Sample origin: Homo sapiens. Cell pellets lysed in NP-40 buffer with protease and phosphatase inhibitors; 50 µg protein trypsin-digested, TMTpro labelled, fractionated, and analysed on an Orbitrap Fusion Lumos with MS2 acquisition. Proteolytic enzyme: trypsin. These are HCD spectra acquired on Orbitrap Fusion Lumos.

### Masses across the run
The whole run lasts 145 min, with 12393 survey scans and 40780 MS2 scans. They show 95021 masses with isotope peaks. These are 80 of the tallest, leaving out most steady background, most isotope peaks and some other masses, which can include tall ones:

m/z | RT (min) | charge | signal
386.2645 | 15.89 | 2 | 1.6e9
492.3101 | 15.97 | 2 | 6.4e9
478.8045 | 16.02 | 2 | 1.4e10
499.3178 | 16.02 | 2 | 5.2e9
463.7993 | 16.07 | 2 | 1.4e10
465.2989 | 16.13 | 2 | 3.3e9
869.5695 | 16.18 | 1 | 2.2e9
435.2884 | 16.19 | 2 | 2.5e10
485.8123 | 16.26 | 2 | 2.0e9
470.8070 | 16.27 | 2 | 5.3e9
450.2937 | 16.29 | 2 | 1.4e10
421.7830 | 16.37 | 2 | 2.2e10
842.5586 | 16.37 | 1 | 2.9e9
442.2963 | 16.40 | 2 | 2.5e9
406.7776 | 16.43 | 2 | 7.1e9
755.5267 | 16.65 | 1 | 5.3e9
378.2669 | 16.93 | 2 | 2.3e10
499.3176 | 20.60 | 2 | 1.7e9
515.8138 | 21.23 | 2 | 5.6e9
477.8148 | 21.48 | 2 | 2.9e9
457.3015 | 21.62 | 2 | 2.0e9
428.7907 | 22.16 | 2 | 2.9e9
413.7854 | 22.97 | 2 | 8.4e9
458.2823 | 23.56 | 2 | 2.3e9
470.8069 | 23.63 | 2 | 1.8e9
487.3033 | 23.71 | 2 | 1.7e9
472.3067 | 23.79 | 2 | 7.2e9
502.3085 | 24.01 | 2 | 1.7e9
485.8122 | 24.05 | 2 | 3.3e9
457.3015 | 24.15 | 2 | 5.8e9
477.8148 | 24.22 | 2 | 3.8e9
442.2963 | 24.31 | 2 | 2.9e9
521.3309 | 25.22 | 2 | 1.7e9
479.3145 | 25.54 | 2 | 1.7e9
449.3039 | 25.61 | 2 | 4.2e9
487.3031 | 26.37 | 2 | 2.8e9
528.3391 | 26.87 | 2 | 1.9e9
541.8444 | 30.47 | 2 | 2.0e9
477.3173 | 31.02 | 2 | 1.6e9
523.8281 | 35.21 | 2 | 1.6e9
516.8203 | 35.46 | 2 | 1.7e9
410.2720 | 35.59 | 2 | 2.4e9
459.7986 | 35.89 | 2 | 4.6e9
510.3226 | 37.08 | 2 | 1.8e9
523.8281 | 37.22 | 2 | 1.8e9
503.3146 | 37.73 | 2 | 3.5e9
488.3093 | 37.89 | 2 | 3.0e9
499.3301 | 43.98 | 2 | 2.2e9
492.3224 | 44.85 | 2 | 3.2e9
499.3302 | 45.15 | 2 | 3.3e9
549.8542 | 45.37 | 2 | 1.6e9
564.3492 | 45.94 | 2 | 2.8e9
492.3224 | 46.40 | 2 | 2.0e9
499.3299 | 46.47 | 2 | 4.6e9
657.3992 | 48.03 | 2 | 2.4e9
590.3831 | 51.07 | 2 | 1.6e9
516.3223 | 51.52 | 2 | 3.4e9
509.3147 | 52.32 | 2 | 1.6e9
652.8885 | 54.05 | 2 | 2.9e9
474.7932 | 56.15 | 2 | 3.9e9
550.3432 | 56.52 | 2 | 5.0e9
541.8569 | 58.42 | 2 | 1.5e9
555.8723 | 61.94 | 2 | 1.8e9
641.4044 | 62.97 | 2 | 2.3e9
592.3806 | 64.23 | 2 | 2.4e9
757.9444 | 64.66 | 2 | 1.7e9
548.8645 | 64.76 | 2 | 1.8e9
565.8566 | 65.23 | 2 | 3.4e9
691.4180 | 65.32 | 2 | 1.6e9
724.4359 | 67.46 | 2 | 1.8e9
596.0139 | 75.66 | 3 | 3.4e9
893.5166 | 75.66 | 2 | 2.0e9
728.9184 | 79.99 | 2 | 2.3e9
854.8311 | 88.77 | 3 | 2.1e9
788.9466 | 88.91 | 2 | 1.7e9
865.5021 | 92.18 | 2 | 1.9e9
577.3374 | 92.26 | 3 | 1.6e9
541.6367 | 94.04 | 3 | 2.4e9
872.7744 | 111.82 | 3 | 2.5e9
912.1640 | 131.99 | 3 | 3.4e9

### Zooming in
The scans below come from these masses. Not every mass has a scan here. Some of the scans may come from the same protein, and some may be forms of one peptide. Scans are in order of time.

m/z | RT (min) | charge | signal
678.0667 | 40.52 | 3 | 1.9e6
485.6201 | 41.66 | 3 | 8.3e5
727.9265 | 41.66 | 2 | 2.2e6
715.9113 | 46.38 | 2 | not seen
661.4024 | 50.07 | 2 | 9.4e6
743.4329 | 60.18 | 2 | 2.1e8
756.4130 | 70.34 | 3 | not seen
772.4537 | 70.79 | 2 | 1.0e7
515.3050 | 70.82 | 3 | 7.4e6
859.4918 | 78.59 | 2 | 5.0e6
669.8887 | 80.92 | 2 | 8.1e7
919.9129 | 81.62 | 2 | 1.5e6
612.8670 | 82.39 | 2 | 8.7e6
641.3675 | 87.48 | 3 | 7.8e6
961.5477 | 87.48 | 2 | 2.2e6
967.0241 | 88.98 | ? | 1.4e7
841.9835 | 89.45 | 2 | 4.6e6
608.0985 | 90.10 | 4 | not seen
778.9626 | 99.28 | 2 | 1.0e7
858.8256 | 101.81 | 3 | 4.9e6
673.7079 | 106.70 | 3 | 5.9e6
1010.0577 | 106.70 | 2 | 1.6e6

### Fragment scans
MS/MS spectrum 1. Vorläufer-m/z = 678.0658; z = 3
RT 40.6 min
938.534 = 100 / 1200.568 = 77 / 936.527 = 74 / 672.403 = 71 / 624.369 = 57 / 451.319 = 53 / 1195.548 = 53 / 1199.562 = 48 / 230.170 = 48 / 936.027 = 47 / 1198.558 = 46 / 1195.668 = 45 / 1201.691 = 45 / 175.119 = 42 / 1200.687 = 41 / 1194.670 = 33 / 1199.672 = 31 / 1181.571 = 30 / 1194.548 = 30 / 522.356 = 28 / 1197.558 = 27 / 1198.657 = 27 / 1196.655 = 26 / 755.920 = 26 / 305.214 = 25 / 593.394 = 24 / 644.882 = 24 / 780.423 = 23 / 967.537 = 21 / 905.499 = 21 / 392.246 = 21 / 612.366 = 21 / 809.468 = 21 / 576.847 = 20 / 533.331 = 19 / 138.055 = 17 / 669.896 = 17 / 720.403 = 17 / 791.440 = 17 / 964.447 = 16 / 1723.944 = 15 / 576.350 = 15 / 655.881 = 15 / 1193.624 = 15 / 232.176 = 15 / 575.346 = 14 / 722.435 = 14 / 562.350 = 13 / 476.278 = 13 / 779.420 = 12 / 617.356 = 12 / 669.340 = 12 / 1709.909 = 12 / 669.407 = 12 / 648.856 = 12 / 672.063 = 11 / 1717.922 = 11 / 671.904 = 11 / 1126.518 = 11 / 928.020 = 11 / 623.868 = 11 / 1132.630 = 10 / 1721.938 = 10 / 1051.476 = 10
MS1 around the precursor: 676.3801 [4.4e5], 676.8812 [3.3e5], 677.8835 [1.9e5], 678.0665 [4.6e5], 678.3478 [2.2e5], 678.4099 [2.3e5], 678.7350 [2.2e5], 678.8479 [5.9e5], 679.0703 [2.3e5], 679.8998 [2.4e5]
Fragment assignments:
y1+ 451.319
y2+ 522.356
y3+ 593.394
y4+ 722.435
y5+ 809.468
y7+ 967.537
b4++ 533.331
b5++ 576.847
b6++ 612.366
b7++ 655.881
b8++ 720.403
b9++ 755.920
b10++ 791.440
p-H2O+++ 672.063
cleaved tag 305.214
Candidate sequences: {"(+304.21)-K(+304.21)QAESASEAAK(+304.21)": "99%"}
From: B-cell receptor-associated protein 31 (BCAP31, P51572)

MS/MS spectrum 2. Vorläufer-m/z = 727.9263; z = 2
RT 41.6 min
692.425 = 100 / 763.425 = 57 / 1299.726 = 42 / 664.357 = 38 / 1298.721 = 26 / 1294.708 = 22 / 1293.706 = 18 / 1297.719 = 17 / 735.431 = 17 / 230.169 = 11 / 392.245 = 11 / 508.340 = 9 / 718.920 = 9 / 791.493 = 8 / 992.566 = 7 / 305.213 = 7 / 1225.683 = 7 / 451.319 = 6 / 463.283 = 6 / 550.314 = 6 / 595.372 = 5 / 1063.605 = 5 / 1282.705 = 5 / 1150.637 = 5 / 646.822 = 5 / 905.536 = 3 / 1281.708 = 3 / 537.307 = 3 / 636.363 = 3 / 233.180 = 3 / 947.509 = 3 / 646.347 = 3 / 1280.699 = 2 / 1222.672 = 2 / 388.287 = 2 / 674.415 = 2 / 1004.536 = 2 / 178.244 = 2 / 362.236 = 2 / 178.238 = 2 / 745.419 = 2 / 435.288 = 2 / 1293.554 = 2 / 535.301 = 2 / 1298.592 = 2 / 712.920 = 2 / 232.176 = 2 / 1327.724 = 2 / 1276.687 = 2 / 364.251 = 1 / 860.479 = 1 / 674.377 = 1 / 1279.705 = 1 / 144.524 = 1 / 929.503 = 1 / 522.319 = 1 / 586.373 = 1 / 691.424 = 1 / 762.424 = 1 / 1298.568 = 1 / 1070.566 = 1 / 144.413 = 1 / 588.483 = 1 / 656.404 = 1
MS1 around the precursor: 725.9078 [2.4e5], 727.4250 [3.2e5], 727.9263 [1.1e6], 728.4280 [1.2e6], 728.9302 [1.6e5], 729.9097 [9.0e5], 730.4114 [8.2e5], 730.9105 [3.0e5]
Fragment assignments:
y1+ 451.319
y2+ 508.340
y3+ 595.372
y4+ 692.425
y5+ 791.493
y6+ 905.536
y7+ 992.566
y8+ 1063.605
b1+ 392.245
b2+ 463.283
b3+ 550.314
b4+ 664.357
b5+ 763.425
b6+ 860.479
b7+ 947.509
b8+ 1004.536
y4-H2O+ 674.415
b4-H2O+ 646.347
b5-H2O+ 745.419
b7-H2O+ 929.503
a1+ 364.251
a2+ 435.288
a3+ 522.319
a4+ 636.363
a5+ 735.431
p-H2O++ 718.920
cleaved tag 305.213
Candidate sequences: {"(+304.21)-SASNVPSGK(+304.21)": "99%"}
From: REST corepressor 3 (RCOR3, Q9P2K3)

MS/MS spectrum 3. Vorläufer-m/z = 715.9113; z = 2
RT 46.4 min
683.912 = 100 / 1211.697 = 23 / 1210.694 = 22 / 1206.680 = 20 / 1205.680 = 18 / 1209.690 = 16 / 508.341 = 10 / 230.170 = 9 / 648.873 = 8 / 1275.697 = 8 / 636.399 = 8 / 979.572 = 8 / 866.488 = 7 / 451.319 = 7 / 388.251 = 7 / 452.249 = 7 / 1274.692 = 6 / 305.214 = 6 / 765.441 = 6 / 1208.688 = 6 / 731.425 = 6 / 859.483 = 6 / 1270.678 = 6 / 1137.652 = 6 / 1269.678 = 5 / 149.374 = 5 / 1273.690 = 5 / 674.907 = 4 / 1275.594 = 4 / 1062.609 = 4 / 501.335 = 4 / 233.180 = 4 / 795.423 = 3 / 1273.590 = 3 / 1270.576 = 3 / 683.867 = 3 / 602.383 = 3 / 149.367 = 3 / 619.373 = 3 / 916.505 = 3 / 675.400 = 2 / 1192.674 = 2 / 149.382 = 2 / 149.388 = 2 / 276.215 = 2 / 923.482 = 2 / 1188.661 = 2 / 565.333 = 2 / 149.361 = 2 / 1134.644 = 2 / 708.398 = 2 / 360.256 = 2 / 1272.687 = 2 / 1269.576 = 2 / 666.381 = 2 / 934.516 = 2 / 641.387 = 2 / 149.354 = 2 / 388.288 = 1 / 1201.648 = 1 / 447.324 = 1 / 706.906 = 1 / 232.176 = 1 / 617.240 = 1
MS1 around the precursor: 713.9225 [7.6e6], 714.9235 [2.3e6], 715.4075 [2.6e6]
Fragment assignments:
y1+ 451.319
y2+ 508.341
y3+ 636.399
y4+ 765.441
y5+ 866.488
y6+ 979.572
b1+ 452.249
b2+ 565.333
b3+ 666.381
b4+ 795.423
b5+ 923.482
y3-NH3+ 619.373
b2-CH4SO+ 501.335
b3-CH4SO+ 602.383
b4-CH4SO+ 731.425
b5-CH4SO+ 859.483
b6-CH4SO+ 916.505
p-CH4SO++ 683.912
p-H2O++ 706.906
cleaved tag 305.214
Candidate sequences: {"(+304.21)-M(+15.99)LTEQGK(+304.21)": "99%"}
From: NAD(P) transhydrogenase, mitochondrial (NNT, Q13423)

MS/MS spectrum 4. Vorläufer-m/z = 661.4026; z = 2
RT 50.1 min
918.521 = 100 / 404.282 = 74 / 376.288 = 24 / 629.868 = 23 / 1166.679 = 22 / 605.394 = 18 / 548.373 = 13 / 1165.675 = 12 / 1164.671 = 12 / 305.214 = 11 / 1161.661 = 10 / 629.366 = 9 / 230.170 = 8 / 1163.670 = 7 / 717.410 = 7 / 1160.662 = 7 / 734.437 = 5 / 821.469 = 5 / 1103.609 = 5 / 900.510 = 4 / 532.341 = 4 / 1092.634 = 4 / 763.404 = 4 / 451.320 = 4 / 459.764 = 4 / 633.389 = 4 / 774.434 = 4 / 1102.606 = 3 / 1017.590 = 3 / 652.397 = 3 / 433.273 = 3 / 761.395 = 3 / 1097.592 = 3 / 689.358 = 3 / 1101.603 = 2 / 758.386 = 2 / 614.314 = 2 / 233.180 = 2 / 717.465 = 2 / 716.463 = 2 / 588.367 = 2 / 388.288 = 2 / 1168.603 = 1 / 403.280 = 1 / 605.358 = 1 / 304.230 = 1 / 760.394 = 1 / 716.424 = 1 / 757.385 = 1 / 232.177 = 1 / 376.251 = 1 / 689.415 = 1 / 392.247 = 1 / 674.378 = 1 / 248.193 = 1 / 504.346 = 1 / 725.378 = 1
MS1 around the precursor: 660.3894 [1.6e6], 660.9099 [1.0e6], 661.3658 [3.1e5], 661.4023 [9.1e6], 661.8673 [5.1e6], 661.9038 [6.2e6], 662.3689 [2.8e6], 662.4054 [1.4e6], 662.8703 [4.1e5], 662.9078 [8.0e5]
Fragment assignments:
y1+ 451.320
y2+ 548.373
y3+ 605.394
y4+ 734.437
y5+ 821.469
y6+ 918.521
y6++ 459.764
b1+ 404.282
b3+ 588.367
b4+ 717.410
b5+ 774.434
y4-H2O+ 716.424
y6-H2O+ 900.510
a1+ 376.288
a4+ 689.415
p-H2O++ 652.397
cleaved tag 305.214
Candidate sequences: {"(+304.21)-VPSEGPK(+304.21)": "99%"}
From: BAG family molecular chaperone regulator 3 (BAG3, O95817)

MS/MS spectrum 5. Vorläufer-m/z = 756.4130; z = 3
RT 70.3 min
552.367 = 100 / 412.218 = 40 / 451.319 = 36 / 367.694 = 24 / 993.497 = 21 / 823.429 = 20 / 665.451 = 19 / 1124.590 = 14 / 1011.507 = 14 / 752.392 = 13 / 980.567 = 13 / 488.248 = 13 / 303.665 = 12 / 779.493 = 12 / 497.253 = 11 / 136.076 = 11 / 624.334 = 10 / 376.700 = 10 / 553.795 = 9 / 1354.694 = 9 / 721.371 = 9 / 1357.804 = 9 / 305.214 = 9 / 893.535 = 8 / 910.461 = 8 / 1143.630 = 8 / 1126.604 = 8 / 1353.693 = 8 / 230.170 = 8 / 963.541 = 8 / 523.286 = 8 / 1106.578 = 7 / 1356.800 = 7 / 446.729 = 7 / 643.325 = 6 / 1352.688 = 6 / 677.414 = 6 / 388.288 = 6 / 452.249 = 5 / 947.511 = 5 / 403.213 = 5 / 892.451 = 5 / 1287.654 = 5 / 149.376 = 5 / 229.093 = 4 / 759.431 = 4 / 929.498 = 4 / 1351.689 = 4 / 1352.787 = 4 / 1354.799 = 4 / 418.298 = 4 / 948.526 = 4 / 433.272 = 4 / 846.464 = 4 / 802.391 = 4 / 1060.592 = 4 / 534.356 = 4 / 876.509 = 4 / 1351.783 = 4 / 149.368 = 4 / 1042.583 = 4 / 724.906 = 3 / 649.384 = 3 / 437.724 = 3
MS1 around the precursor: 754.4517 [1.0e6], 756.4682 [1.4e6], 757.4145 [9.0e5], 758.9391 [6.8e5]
Fragment assignments:
y1+ 451.319
y2+ 552.367
y3+ 665.451
y4+ 779.493
y5+ 893.535
y6+ 980.567
y7+ 1143.630
b1+ 452.249
b2+ 523.286
b3+ 624.334
b4+ 752.392
b5+ 823.429
b6+ 910.461
b7+ 1011.507
b8+ 1124.590
b9+ 1287.654
y2-H2O+ 534.356
y5-NH3+ 876.509
y6-NH3+ 963.541
y7-NH3+ 1126.604
b5-CH4SO+ 759.431
b6-CH4SO+ 846.464
b6-H2O+ 892.451
b7-CH4SO+ 947.511
b7-H2O+ 993.497
b8-CH4SO+ 1060.592
b8-H2O+ 1106.578
int(NN) 229.093
imm(Y) 136.076
cleaved tag 305.214
Candidate sequences: {"(+304.21)-M(+15.99)ATQASTLYSNNITK(+304.21)": "99%"}
From: NAD(P) transhydrogenase, mitochondrial (NNT, Q13423)

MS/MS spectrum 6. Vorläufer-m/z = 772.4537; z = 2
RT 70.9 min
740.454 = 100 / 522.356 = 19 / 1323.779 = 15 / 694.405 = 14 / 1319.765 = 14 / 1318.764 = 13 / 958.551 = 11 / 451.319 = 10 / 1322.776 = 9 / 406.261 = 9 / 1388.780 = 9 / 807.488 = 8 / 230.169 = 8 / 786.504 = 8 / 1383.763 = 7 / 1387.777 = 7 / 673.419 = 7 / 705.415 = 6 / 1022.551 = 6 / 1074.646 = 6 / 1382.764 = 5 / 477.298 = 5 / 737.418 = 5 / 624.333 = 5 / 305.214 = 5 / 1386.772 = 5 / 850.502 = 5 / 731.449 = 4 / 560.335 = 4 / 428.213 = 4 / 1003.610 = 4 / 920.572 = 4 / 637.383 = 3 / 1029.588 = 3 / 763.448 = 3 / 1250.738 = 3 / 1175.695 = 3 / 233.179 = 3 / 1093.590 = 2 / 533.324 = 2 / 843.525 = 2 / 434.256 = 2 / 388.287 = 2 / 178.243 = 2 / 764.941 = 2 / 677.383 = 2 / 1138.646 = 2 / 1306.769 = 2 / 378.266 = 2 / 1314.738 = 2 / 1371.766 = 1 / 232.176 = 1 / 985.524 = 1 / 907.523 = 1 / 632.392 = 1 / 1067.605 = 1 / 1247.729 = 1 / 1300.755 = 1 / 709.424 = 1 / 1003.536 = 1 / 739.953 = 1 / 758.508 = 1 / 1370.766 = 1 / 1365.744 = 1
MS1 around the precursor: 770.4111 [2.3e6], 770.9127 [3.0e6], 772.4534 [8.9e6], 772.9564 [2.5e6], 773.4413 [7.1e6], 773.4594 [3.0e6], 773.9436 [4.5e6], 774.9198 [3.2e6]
Fragment assignments:
y1+ 451.319
y2+ 522.356
y3+ 637.383
y4+ 694.405
y5+ 807.488
y6+ 920.572
y7+ 1067.605
y8+ 1138.646
b1+ 406.261
b2+ 477.298
b3+ 624.333
b4+ 737.418
b5+ 850.502
b6+ 907.523
b7+ 1022.551
b8+ 1093.590
y4-NH3+ 677.383
y7-CH4SO+ 1003.610
y8-CH4SO+ 1074.646
b3-CH4SO+ 560.335
b4-CH4SO+ 673.419
b5-CH4SO+ 786.504
b6-CH4SO+ 843.525
b7-CH4SO+ 958.551
b8-CH4SO+ 1029.588
a1+ 378.266
a4+ 709.424
p-CH4SO++ 740.454
p-H2O++ 763.448
cleaved tag 305.214
Candidate sequences: {"(+304.21)-TAM(+15.99)LLGDAK(+304.21)": "99%"}
From: NAD(P) transhydrogenase, mitochondrial (NNT, Q13423)

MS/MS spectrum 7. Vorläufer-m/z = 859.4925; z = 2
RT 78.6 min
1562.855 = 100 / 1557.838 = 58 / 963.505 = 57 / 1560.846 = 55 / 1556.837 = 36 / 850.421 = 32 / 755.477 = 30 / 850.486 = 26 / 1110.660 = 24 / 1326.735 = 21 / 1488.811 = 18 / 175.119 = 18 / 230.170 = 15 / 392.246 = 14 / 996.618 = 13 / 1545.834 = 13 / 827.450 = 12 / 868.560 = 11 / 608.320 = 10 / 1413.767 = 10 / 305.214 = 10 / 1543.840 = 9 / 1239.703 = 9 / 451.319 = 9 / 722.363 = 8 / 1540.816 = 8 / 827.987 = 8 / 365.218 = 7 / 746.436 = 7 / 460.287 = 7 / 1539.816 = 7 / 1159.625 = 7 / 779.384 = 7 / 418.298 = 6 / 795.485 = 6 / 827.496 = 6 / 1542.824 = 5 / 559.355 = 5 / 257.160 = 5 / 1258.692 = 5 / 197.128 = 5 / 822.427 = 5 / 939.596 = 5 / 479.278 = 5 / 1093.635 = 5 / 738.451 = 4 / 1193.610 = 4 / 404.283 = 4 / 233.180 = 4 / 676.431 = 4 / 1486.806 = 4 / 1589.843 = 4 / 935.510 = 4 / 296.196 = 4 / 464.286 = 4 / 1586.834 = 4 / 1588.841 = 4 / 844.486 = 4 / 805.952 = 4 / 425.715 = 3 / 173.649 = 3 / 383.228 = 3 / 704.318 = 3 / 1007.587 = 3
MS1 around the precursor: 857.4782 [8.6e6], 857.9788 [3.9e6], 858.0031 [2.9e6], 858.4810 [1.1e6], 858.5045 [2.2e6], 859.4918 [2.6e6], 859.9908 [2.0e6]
Fragment assignments:
y1+ 175.119
y4+ 460.287
y5+ 559.355
y7+ 755.477
y8+ 868.560
y9+ 939.596
y10+ 996.618
y11+ 1110.660
y12+ 1239.703
y13+ 1326.735
b1+ 392.246
b2+ 479.278
b3+ 608.320
b4+ 722.363
b5+ 779.384
b6+ 850.421
b7+ 963.505
b9+ 1159.625
b10+ 1258.692
y2-NH3+ 257.160
y7-NH3+ 738.451
y11-NH3+ 1093.635
a6+ 822.427
a7+ 935.510
p-H2O++ 850.486
int(PV) 197.128
int(PVV) 296.196
int(PVVS) 383.228
cleaved tag 305.214
Candidate sequences: {"(+304.21)-SSENGALPVVSVVR": "99%"}
From: Exosome complex component CSL4 (EXOSC1, Q9Y3B2)

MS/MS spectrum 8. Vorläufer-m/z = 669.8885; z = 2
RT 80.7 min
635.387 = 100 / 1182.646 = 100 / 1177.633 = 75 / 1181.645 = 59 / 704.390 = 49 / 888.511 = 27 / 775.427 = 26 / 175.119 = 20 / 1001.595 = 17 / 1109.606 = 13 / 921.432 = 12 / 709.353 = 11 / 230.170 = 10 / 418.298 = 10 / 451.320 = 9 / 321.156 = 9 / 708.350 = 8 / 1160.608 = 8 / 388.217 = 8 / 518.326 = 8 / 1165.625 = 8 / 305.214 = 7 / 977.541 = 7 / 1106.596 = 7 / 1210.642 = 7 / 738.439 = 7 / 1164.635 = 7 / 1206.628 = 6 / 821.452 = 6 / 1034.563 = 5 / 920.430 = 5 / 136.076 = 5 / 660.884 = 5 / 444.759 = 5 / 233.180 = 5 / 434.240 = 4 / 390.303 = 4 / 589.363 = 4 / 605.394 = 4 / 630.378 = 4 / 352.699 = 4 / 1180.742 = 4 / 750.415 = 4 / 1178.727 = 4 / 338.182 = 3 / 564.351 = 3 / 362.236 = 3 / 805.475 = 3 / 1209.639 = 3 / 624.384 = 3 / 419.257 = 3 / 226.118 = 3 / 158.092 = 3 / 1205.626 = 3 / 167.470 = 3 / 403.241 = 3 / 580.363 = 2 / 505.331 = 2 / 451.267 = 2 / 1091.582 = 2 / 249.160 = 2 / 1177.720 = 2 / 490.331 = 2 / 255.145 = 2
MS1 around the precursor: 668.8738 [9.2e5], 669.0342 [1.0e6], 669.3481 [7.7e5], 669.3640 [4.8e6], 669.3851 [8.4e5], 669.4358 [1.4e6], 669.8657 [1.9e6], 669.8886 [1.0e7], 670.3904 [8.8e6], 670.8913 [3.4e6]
Fragment assignments:
y1+ 175.119
y2+ 338.182
y3+ 451.267
y4+ 564.351
y5+ 635.387
y6+ 750.415
y7+ 821.452
y9+ 977.541
b1+ 362.236
b2+ 419.257
b3+ 518.326
b4+ 589.363
b5+ 704.390
b6+ 775.427
b7+ 888.511
b8+ 1001.595
y1-NH3+ 158.092
y2-NH3+ 321.156
y3-NH3+ 434.240
a3+ 490.331
p-H2O++ 660.884
imm(Y) 136.076
cleaved tag 305.214
Candidate sequences: {"(+304.21)-GGVADALLYR": "99%"}
From: Cytochrome c oxidase subunit 7A2, mitochondrial (COX7A2, P14406)

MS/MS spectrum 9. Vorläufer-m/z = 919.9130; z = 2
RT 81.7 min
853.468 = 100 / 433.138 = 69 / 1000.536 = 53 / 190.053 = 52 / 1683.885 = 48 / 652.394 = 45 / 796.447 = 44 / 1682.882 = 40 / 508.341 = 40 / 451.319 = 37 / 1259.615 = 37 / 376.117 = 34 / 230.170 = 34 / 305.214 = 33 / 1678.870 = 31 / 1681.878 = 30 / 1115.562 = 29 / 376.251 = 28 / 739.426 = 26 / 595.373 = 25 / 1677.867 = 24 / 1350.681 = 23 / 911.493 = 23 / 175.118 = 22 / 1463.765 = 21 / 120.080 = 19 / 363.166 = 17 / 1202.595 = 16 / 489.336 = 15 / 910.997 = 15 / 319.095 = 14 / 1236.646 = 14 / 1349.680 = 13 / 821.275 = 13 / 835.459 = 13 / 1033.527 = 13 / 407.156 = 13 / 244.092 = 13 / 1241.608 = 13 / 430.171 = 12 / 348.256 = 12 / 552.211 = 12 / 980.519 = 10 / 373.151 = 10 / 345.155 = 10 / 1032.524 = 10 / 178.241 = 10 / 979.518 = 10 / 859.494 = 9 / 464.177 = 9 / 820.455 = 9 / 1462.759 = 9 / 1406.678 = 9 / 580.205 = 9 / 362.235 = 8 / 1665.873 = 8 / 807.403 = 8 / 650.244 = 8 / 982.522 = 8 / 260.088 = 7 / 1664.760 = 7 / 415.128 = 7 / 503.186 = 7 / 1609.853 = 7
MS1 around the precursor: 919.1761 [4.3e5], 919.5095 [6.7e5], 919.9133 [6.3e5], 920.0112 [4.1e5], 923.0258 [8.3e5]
Fragment assignments:
y1+ 451.319
y2+ 508.341
y3+ 595.373
y4+ 652.394
y5+ 739.426
y6+ 796.447
y7+ 853.468
y8+ 1000.536
y9+ 1115.562
y10+ 1202.595
y11+ 1259.615
y12+ 1406.678
b1+ 190.053
b2+ 319.095
b3+ 376.117
b4+ 433.138
b5+ 580.205
y7-H2O+ 835.459
y8-H2O+ 982.522
y11-H2O+ 1241.608
b4-H2O+ 415.128
b8-H2O+ 821.275
a5+ 552.211
int(EGG) 244.092
int(GSD) 260.088
int(FGSD) 407.156
imm(F) 120.080
cleaved tag 305.214
Candidate sequences: {"(+42.01)-M(+15.99)EGGFGSDFGGSGSGK(+304.21)": "99%"}
From: Mitochondrial import inner membrane translocase subunit Tim13 (TIMM13, Q9Y5L4)

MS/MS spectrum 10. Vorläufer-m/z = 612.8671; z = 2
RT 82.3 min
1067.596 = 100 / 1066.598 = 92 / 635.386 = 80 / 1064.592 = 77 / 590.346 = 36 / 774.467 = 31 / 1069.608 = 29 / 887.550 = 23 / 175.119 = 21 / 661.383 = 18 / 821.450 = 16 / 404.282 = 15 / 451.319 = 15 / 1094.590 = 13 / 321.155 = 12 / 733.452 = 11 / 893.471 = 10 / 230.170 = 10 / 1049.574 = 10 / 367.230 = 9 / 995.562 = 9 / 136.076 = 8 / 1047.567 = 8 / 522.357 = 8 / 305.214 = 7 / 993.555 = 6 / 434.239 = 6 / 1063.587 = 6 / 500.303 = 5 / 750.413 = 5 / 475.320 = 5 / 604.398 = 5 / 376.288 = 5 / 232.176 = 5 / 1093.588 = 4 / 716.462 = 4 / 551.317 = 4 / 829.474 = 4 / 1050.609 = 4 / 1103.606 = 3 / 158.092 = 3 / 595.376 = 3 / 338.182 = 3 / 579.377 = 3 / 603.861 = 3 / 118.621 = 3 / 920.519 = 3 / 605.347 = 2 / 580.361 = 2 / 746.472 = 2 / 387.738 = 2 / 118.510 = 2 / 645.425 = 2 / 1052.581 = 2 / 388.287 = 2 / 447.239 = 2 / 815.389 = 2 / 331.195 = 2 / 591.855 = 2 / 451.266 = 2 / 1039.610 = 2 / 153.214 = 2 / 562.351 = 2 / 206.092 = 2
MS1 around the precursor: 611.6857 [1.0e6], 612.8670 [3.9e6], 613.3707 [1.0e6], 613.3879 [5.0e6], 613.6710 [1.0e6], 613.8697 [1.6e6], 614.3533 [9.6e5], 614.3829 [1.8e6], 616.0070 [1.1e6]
Against scan 8, the neutral mass is about 114.04 Da lighter. The peaks in common include that scan's y1+, y2+, y3+, y5+, y6+ and y7+. Moved by the same mass: scan 8's b3+ to 404.282 (b1+ here), b4+ to 475.320 (b2+ here), b5+ to 590.346 (b3+ here), b6+ to 661.383 (b4+ here), b7+ to 774.467 (b5+ here).
Fragment assignments:
y1+ 175.119
y2+ 338.182
y3+ 451.266
y5+ 635.386
y6+ 750.413
y7+ 821.450
b1+ 404.282
b2+ 475.320
b3+ 590.346
b4+ 661.383
b5+ 774.467
b6+ 887.550
b7+ 1050.609
y1-NH3+ 158.092
y2-NH3+ 321.155
y3-NH3+ 434.239
a1+ 376.288
a3+ 562.351
a5+ 746.472
p-H2O++ 603.861
imm(Y) 136.076
cleaved tag 305.214
Candidate sequences: {"(+304.21)-VADALLYR": "99%"}
From: Cytochrome c oxidase subunit 7A2, mitochondrial (COX7A2, P14406)

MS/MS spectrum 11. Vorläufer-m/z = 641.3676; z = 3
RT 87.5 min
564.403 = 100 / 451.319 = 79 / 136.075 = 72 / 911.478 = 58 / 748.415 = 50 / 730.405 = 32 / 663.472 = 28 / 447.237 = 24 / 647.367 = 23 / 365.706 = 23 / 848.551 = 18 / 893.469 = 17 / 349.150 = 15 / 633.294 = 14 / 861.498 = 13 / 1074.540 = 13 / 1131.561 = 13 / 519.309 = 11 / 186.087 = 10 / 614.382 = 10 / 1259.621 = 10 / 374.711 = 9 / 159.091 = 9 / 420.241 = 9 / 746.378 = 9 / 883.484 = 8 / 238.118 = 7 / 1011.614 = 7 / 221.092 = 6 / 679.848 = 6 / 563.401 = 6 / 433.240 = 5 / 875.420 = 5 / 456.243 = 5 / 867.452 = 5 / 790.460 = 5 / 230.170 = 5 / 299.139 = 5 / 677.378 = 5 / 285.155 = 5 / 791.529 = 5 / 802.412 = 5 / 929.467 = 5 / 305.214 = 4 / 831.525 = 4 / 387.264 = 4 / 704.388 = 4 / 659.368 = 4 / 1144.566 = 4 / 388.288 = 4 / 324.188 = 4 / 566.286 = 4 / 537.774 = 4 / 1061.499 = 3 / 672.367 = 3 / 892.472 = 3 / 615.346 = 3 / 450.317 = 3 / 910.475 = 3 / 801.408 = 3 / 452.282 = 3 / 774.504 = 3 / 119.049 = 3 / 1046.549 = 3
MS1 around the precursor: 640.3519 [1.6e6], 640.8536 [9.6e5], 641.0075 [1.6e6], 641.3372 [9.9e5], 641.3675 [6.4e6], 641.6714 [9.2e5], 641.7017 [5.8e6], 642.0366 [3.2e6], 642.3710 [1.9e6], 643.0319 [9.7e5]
Fragment assignments:
y1+ 451.319
y2+ 564.403
y3+ 663.472
y4+ 791.529
y5+ 848.551
y6+ 1011.614
b1+ 420.241
b2+ 519.309
b3+ 647.367
b4+ 748.415
b5+ 911.478
b6+ 1074.540
b7+ 1131.561
b8+ 1259.621
y4-NH3+ 774.504
y5-NH3+ 831.525
b4-H2O+ 730.405
b5-H2O+ 893.469
a5+ 883.484
a6+ 1046.549
int(GQ) 186.087
int(YG) 221.092
int(GQV) 285.155
int(YGQ) 349.150
imm(Y) 136.075
cleaved tag 305.214
Candidate sequences: {"(+304.21)-DVQTYYGQVLK(+304.21)": "99%"}
From: Arsenite methyltransferase (AS3MT, Q9HBK9)

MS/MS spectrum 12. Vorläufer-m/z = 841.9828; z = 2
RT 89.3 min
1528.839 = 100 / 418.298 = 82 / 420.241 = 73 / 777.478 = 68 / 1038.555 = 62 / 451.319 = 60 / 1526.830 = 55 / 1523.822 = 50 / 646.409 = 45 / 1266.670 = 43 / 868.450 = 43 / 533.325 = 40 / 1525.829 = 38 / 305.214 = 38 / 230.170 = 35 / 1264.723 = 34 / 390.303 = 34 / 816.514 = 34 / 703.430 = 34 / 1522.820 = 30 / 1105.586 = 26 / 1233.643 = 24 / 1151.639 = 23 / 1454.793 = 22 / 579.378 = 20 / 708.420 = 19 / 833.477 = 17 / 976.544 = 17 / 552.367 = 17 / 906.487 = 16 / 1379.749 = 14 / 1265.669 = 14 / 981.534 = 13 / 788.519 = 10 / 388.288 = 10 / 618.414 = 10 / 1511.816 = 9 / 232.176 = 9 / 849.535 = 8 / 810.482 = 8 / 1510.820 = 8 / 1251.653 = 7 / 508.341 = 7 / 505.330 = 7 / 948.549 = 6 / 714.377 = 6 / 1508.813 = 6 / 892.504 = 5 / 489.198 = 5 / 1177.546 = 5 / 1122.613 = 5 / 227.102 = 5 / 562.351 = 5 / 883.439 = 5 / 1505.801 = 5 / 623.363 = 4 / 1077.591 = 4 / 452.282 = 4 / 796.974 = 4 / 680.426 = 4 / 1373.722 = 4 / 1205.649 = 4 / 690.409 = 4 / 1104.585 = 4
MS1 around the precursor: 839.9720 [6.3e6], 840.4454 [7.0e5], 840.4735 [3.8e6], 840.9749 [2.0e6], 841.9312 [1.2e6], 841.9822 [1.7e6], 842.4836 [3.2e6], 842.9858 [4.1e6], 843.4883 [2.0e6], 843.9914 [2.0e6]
Fragment assignments:
y1+ 451.319
y2+ 552.367
y4+ 680.426
y5+ 777.478
y6+ 892.504
y9+ 1265.669
b1+ 418.298
b5+ 906.487
a1+ 390.303
p-NH3++ 833.477
int(PEFD) 489.198
cleaved tag 305.214
Candidate sequences: {"(+304.21)-IPEFDPGATK(+304.21)": "99%"}
From: REST corepressor 3 (RCOR3, Q9P2K3)

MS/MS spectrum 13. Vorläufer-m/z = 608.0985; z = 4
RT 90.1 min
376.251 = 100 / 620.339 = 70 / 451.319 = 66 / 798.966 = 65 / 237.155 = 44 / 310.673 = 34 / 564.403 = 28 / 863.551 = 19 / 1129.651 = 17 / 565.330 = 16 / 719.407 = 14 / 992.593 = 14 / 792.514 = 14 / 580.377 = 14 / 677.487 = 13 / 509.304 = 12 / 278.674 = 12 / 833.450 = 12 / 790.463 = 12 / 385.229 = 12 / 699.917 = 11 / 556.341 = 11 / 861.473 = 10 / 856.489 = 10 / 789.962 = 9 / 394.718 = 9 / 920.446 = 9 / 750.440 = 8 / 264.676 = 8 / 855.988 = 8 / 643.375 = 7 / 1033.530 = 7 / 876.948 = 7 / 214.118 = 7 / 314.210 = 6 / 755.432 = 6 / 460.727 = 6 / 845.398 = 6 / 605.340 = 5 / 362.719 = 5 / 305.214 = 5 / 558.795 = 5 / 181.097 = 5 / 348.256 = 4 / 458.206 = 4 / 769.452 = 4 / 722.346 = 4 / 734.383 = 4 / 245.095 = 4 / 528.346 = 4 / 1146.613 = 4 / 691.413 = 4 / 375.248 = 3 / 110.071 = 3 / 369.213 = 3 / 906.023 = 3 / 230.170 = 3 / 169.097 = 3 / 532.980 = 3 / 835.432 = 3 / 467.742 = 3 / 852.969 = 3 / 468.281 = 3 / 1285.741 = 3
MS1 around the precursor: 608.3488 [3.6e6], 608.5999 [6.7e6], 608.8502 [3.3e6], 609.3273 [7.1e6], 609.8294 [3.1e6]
Fragment assignments:
y1+ 451.319
y2+ 564.403
y3+ 677.487
y4+ 792.514
y5+ 863.551
y6+ 992.593
y7+ 1129.651
y7++ 565.330
y9+ 1285.741
y9++ 643.375
y10++ 699.917
y11++ 750.440
y12++ 798.966
y12+++ 532.980
y13++ 855.988
b1+ 376.251
b3+ 620.339
b4+ 719.407
b5+ 833.450
b14++ 876.948
y12-H2O++ 789.962
b3-CH4SO+ 556.341
b5-CH4SO+ 769.452
a1+ 348.256
a4+ 691.413
int(VN) 214.118
int(PM(+15.99)) 245.095
int(PTLG) 369.213
int(PM(+15.99)VN) 458.206
int(PTLGV) 468.281
int(PTLGVH) 605.340
imm(H) 110.071
cleaved tag 305.214
y12-H2O++ 13C 790.463
y13++ 13C 856.489
Candidate sequences: {"(+304.21)-APM(+15.99)VNPTLGVHEADLLK(+304.21)": "99%"}
From: NAD(P) transhydrogenase, mitochondrial (NNT, Q13423)

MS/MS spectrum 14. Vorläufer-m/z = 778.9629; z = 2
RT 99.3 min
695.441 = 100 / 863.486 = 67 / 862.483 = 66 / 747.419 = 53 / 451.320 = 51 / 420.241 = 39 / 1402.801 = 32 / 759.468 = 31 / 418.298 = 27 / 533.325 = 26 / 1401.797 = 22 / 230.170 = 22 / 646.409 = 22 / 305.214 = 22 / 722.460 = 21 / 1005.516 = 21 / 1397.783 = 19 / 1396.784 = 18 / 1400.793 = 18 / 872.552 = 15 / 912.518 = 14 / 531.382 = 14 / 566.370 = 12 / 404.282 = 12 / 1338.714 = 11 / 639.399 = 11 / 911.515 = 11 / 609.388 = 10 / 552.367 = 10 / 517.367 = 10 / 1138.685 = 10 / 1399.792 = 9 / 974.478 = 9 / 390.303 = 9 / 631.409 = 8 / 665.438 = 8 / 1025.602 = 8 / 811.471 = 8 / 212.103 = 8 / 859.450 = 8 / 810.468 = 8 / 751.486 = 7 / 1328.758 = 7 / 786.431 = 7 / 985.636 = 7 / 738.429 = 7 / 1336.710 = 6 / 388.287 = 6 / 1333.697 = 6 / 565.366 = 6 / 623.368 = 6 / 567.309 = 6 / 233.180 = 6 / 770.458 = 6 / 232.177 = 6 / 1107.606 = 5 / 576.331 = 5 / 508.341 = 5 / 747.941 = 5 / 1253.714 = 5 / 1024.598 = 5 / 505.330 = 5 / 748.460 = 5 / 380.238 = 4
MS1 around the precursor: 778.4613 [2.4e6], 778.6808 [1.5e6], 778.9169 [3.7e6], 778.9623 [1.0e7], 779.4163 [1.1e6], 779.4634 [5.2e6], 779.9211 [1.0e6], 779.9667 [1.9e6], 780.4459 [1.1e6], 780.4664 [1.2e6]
Fragment assignments:
y1+ 451.320
y3+ 695.441
y4+ 810.468
y5+ 911.515
y6+ 1024.598
b1+ 420.241
b2+ 533.325
b3+ 646.409
b5+ 862.483
a2+ 505.330
cleaved tag 305.214
b5+ 13C 863.486
Candidate sequences: {"(+304.21)-DIITDPFK(+304.21)": "99%"}
From: Arsenite methyltransferase (AS3MT, Q9HBK9)

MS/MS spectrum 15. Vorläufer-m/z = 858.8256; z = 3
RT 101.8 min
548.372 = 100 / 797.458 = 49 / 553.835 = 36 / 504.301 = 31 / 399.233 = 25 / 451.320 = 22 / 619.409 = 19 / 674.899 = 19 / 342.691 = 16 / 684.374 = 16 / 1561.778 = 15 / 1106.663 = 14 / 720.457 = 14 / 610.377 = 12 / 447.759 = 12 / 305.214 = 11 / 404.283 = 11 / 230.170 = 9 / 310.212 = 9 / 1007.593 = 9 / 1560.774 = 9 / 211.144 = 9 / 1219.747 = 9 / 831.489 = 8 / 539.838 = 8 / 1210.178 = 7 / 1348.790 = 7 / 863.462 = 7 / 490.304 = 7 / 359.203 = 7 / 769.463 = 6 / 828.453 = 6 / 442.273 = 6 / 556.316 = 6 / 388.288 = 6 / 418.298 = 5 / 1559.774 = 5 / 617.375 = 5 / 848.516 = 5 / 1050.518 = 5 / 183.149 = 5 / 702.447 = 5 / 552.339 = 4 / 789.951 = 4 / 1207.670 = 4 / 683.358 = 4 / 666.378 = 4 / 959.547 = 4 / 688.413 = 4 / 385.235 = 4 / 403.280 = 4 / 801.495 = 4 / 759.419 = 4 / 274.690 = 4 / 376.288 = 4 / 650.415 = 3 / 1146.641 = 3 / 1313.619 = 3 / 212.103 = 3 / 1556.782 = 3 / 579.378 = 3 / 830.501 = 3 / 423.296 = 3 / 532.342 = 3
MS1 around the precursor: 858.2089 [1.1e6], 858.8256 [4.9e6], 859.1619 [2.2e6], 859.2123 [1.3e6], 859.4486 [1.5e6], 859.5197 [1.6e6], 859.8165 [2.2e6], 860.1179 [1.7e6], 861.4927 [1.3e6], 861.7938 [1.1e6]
Fragment assignments:
y1+ 451.320
b1+ 404.283
b2+ 532.342
b4+ 702.447
b5+ 831.489
b6+ 959.547
a1+ 376.288
cleaved tag 305.214
Candidate sequences: {"(+304.21)-VQGLEQAVDNFEGK(+304.21)K(+304.21)": "85%"}
From: BAG family molecular chaperone regulator 3 (BAG3, O95817)

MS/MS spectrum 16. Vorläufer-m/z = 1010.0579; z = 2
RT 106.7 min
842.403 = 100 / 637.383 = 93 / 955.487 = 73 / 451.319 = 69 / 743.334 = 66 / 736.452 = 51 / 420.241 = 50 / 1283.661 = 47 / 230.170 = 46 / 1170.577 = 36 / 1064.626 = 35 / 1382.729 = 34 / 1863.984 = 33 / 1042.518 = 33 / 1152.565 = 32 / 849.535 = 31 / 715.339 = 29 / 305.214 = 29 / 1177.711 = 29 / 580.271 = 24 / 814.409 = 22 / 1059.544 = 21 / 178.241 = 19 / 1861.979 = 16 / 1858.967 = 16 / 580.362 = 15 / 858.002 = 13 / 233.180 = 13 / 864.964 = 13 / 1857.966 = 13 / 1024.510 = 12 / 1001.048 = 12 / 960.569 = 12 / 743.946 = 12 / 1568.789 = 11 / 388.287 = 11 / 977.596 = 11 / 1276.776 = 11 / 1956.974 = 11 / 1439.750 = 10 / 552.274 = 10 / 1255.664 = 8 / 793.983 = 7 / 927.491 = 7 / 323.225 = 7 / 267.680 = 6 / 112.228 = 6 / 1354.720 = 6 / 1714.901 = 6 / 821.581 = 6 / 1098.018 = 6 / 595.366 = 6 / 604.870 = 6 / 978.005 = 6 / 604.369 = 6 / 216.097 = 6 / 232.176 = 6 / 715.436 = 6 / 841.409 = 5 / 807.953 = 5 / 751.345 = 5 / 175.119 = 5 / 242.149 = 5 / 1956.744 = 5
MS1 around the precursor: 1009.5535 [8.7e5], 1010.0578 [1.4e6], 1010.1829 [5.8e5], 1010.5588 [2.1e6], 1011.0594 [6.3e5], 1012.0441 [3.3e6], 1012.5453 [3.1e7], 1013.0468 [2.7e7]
Fragment assignments:
y1+ 451.319
y2+ 580.362
y3+ 637.383
y4+ 736.452
y5+ 849.535
y6+ 977.596
y7+ 1064.626
y8+ 1177.711
y9+ 1276.776
b1+ 420.241
b2+ 580.271
b3+ 743.334
b4+ 842.403
b5+ 955.487
b6+ 1042.518
b7+ 1170.577
b8+ 1283.661
b9+ 1382.729
b10+ 1439.750
b11+ 1568.789
y6-NH3+ 960.569
b6-H2O+ 1024.510
b7-H2O+ 1152.565
a2+ 552.274
a3+ 715.339
a4+ 814.409
a5+ 927.491
a8+ 1255.664
p-H2O++ 1001.048
int(SQ) 216.097
int(QL) 242.149
cleaved tag 305.214
Candidate sequences: {"(+304.21)-DC(+57.02)YVLSQLVGEK(+304.21)": "99%"}
From: Arsenite methyltransferase (AS3MT, Q9HBK9)

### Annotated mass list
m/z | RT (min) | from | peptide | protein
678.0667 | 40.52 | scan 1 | (+304.21)-K(+304.21)QAESASEAAK(+304.21) | BCAP31
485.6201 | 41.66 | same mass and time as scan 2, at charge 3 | (+304.21)-SASNVPSGK(+304.21) | RCOR3
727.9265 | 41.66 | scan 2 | (+304.21)-SASNVPSGK(+304.21) | RCOR3
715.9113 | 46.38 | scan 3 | (+304.21)-M(+15.99)LTEQGK(+304.21) | NNT
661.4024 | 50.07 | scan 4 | (+304.21)-VPSEGPK(+304.21) | BAG3
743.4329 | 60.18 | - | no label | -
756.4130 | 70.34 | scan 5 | (+304.21)-M(+15.99)ATQASTLYSNNITK(+304.21) | NNT
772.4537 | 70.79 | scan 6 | (+304.21)-TAM(+15.99)LLGDAK(+304.21) | NNT
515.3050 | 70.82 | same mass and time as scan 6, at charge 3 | (+304.21)-TAM(+15.99)LLGDAK(+304.21) | NNT
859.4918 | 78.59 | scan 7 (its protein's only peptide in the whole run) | (+304.21)-SSENGALPVVSVVR | EXOSC1 (rests on one peptide)
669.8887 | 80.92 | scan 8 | (+304.21)-GGVADALLYR | COX7A2
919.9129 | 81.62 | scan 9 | (+42.01)-M(+15.99)EGGFGSDFGGSGSGK(+304.21) | TIMM13
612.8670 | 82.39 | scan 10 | (+304.21)-VADALLYR | COX7A2
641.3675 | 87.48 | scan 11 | (+304.21)-DVQTYYGQVLK(+304.21) | AS3MT
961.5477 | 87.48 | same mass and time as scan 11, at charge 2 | (+304.21)-DVQTYYGQVLK(+304.21) | AS3MT
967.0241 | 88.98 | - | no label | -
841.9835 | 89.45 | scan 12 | (+304.21)-IPEFDPGATK(+304.21) | RCOR3
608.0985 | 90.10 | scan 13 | (+304.21)-APM(+15.99)VNPTLGVHEADLLK(+304.21) | NNT
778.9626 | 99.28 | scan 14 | (+304.21)-DIITDPFK(+304.21) | AS3MT
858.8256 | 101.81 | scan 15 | (+304.21)-VQGLEQAVDNFEGK(+304.21)K(+304.21) | BAG3
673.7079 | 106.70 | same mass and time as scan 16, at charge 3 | (+304.21)-DC(+57.02)YVLSQLVGEK(+304.21) | AS3MT
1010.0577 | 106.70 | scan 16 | (+304.21)-DC(+57.02)YVLSQLVGEK(+304.21) | AS3MT

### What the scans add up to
- Scans 2 and 12: 2 peptides of REST corepressor 3 (RCOR3, Q9P2K3). These scans cover residues 11-20 and 366-374 of its 495 residues.
- Scans 3, 5, 6 and 13: 4 peptides of NAD(P) transhydrogenase, mitochondrial (NNT, Q13423). These scans cover residues 130-146, 380-394, 950-956 and 1062-1070 of its 1086 residues.
- Scans 4 and 15: 2 peptides of BAG family molecular chaperone regulator 3 (BAG3, O95817). These scans cover residues 54-60 and 432-446 of its 575 residues.
- Scans 8 and 10: 2 peptides of Cytochrome c oxidase subunit 7A2, mitochondrial (COX7A2, P14406). These scans cover residues 47-56 of its 83 residues.
- Scans 11, 14 and 16: 3 peptides of Arsenite methyltransferase (AS3MT, Q9HBK9). These scans cover residues 12-22, 84-95 and 341-348 of its 375 residues.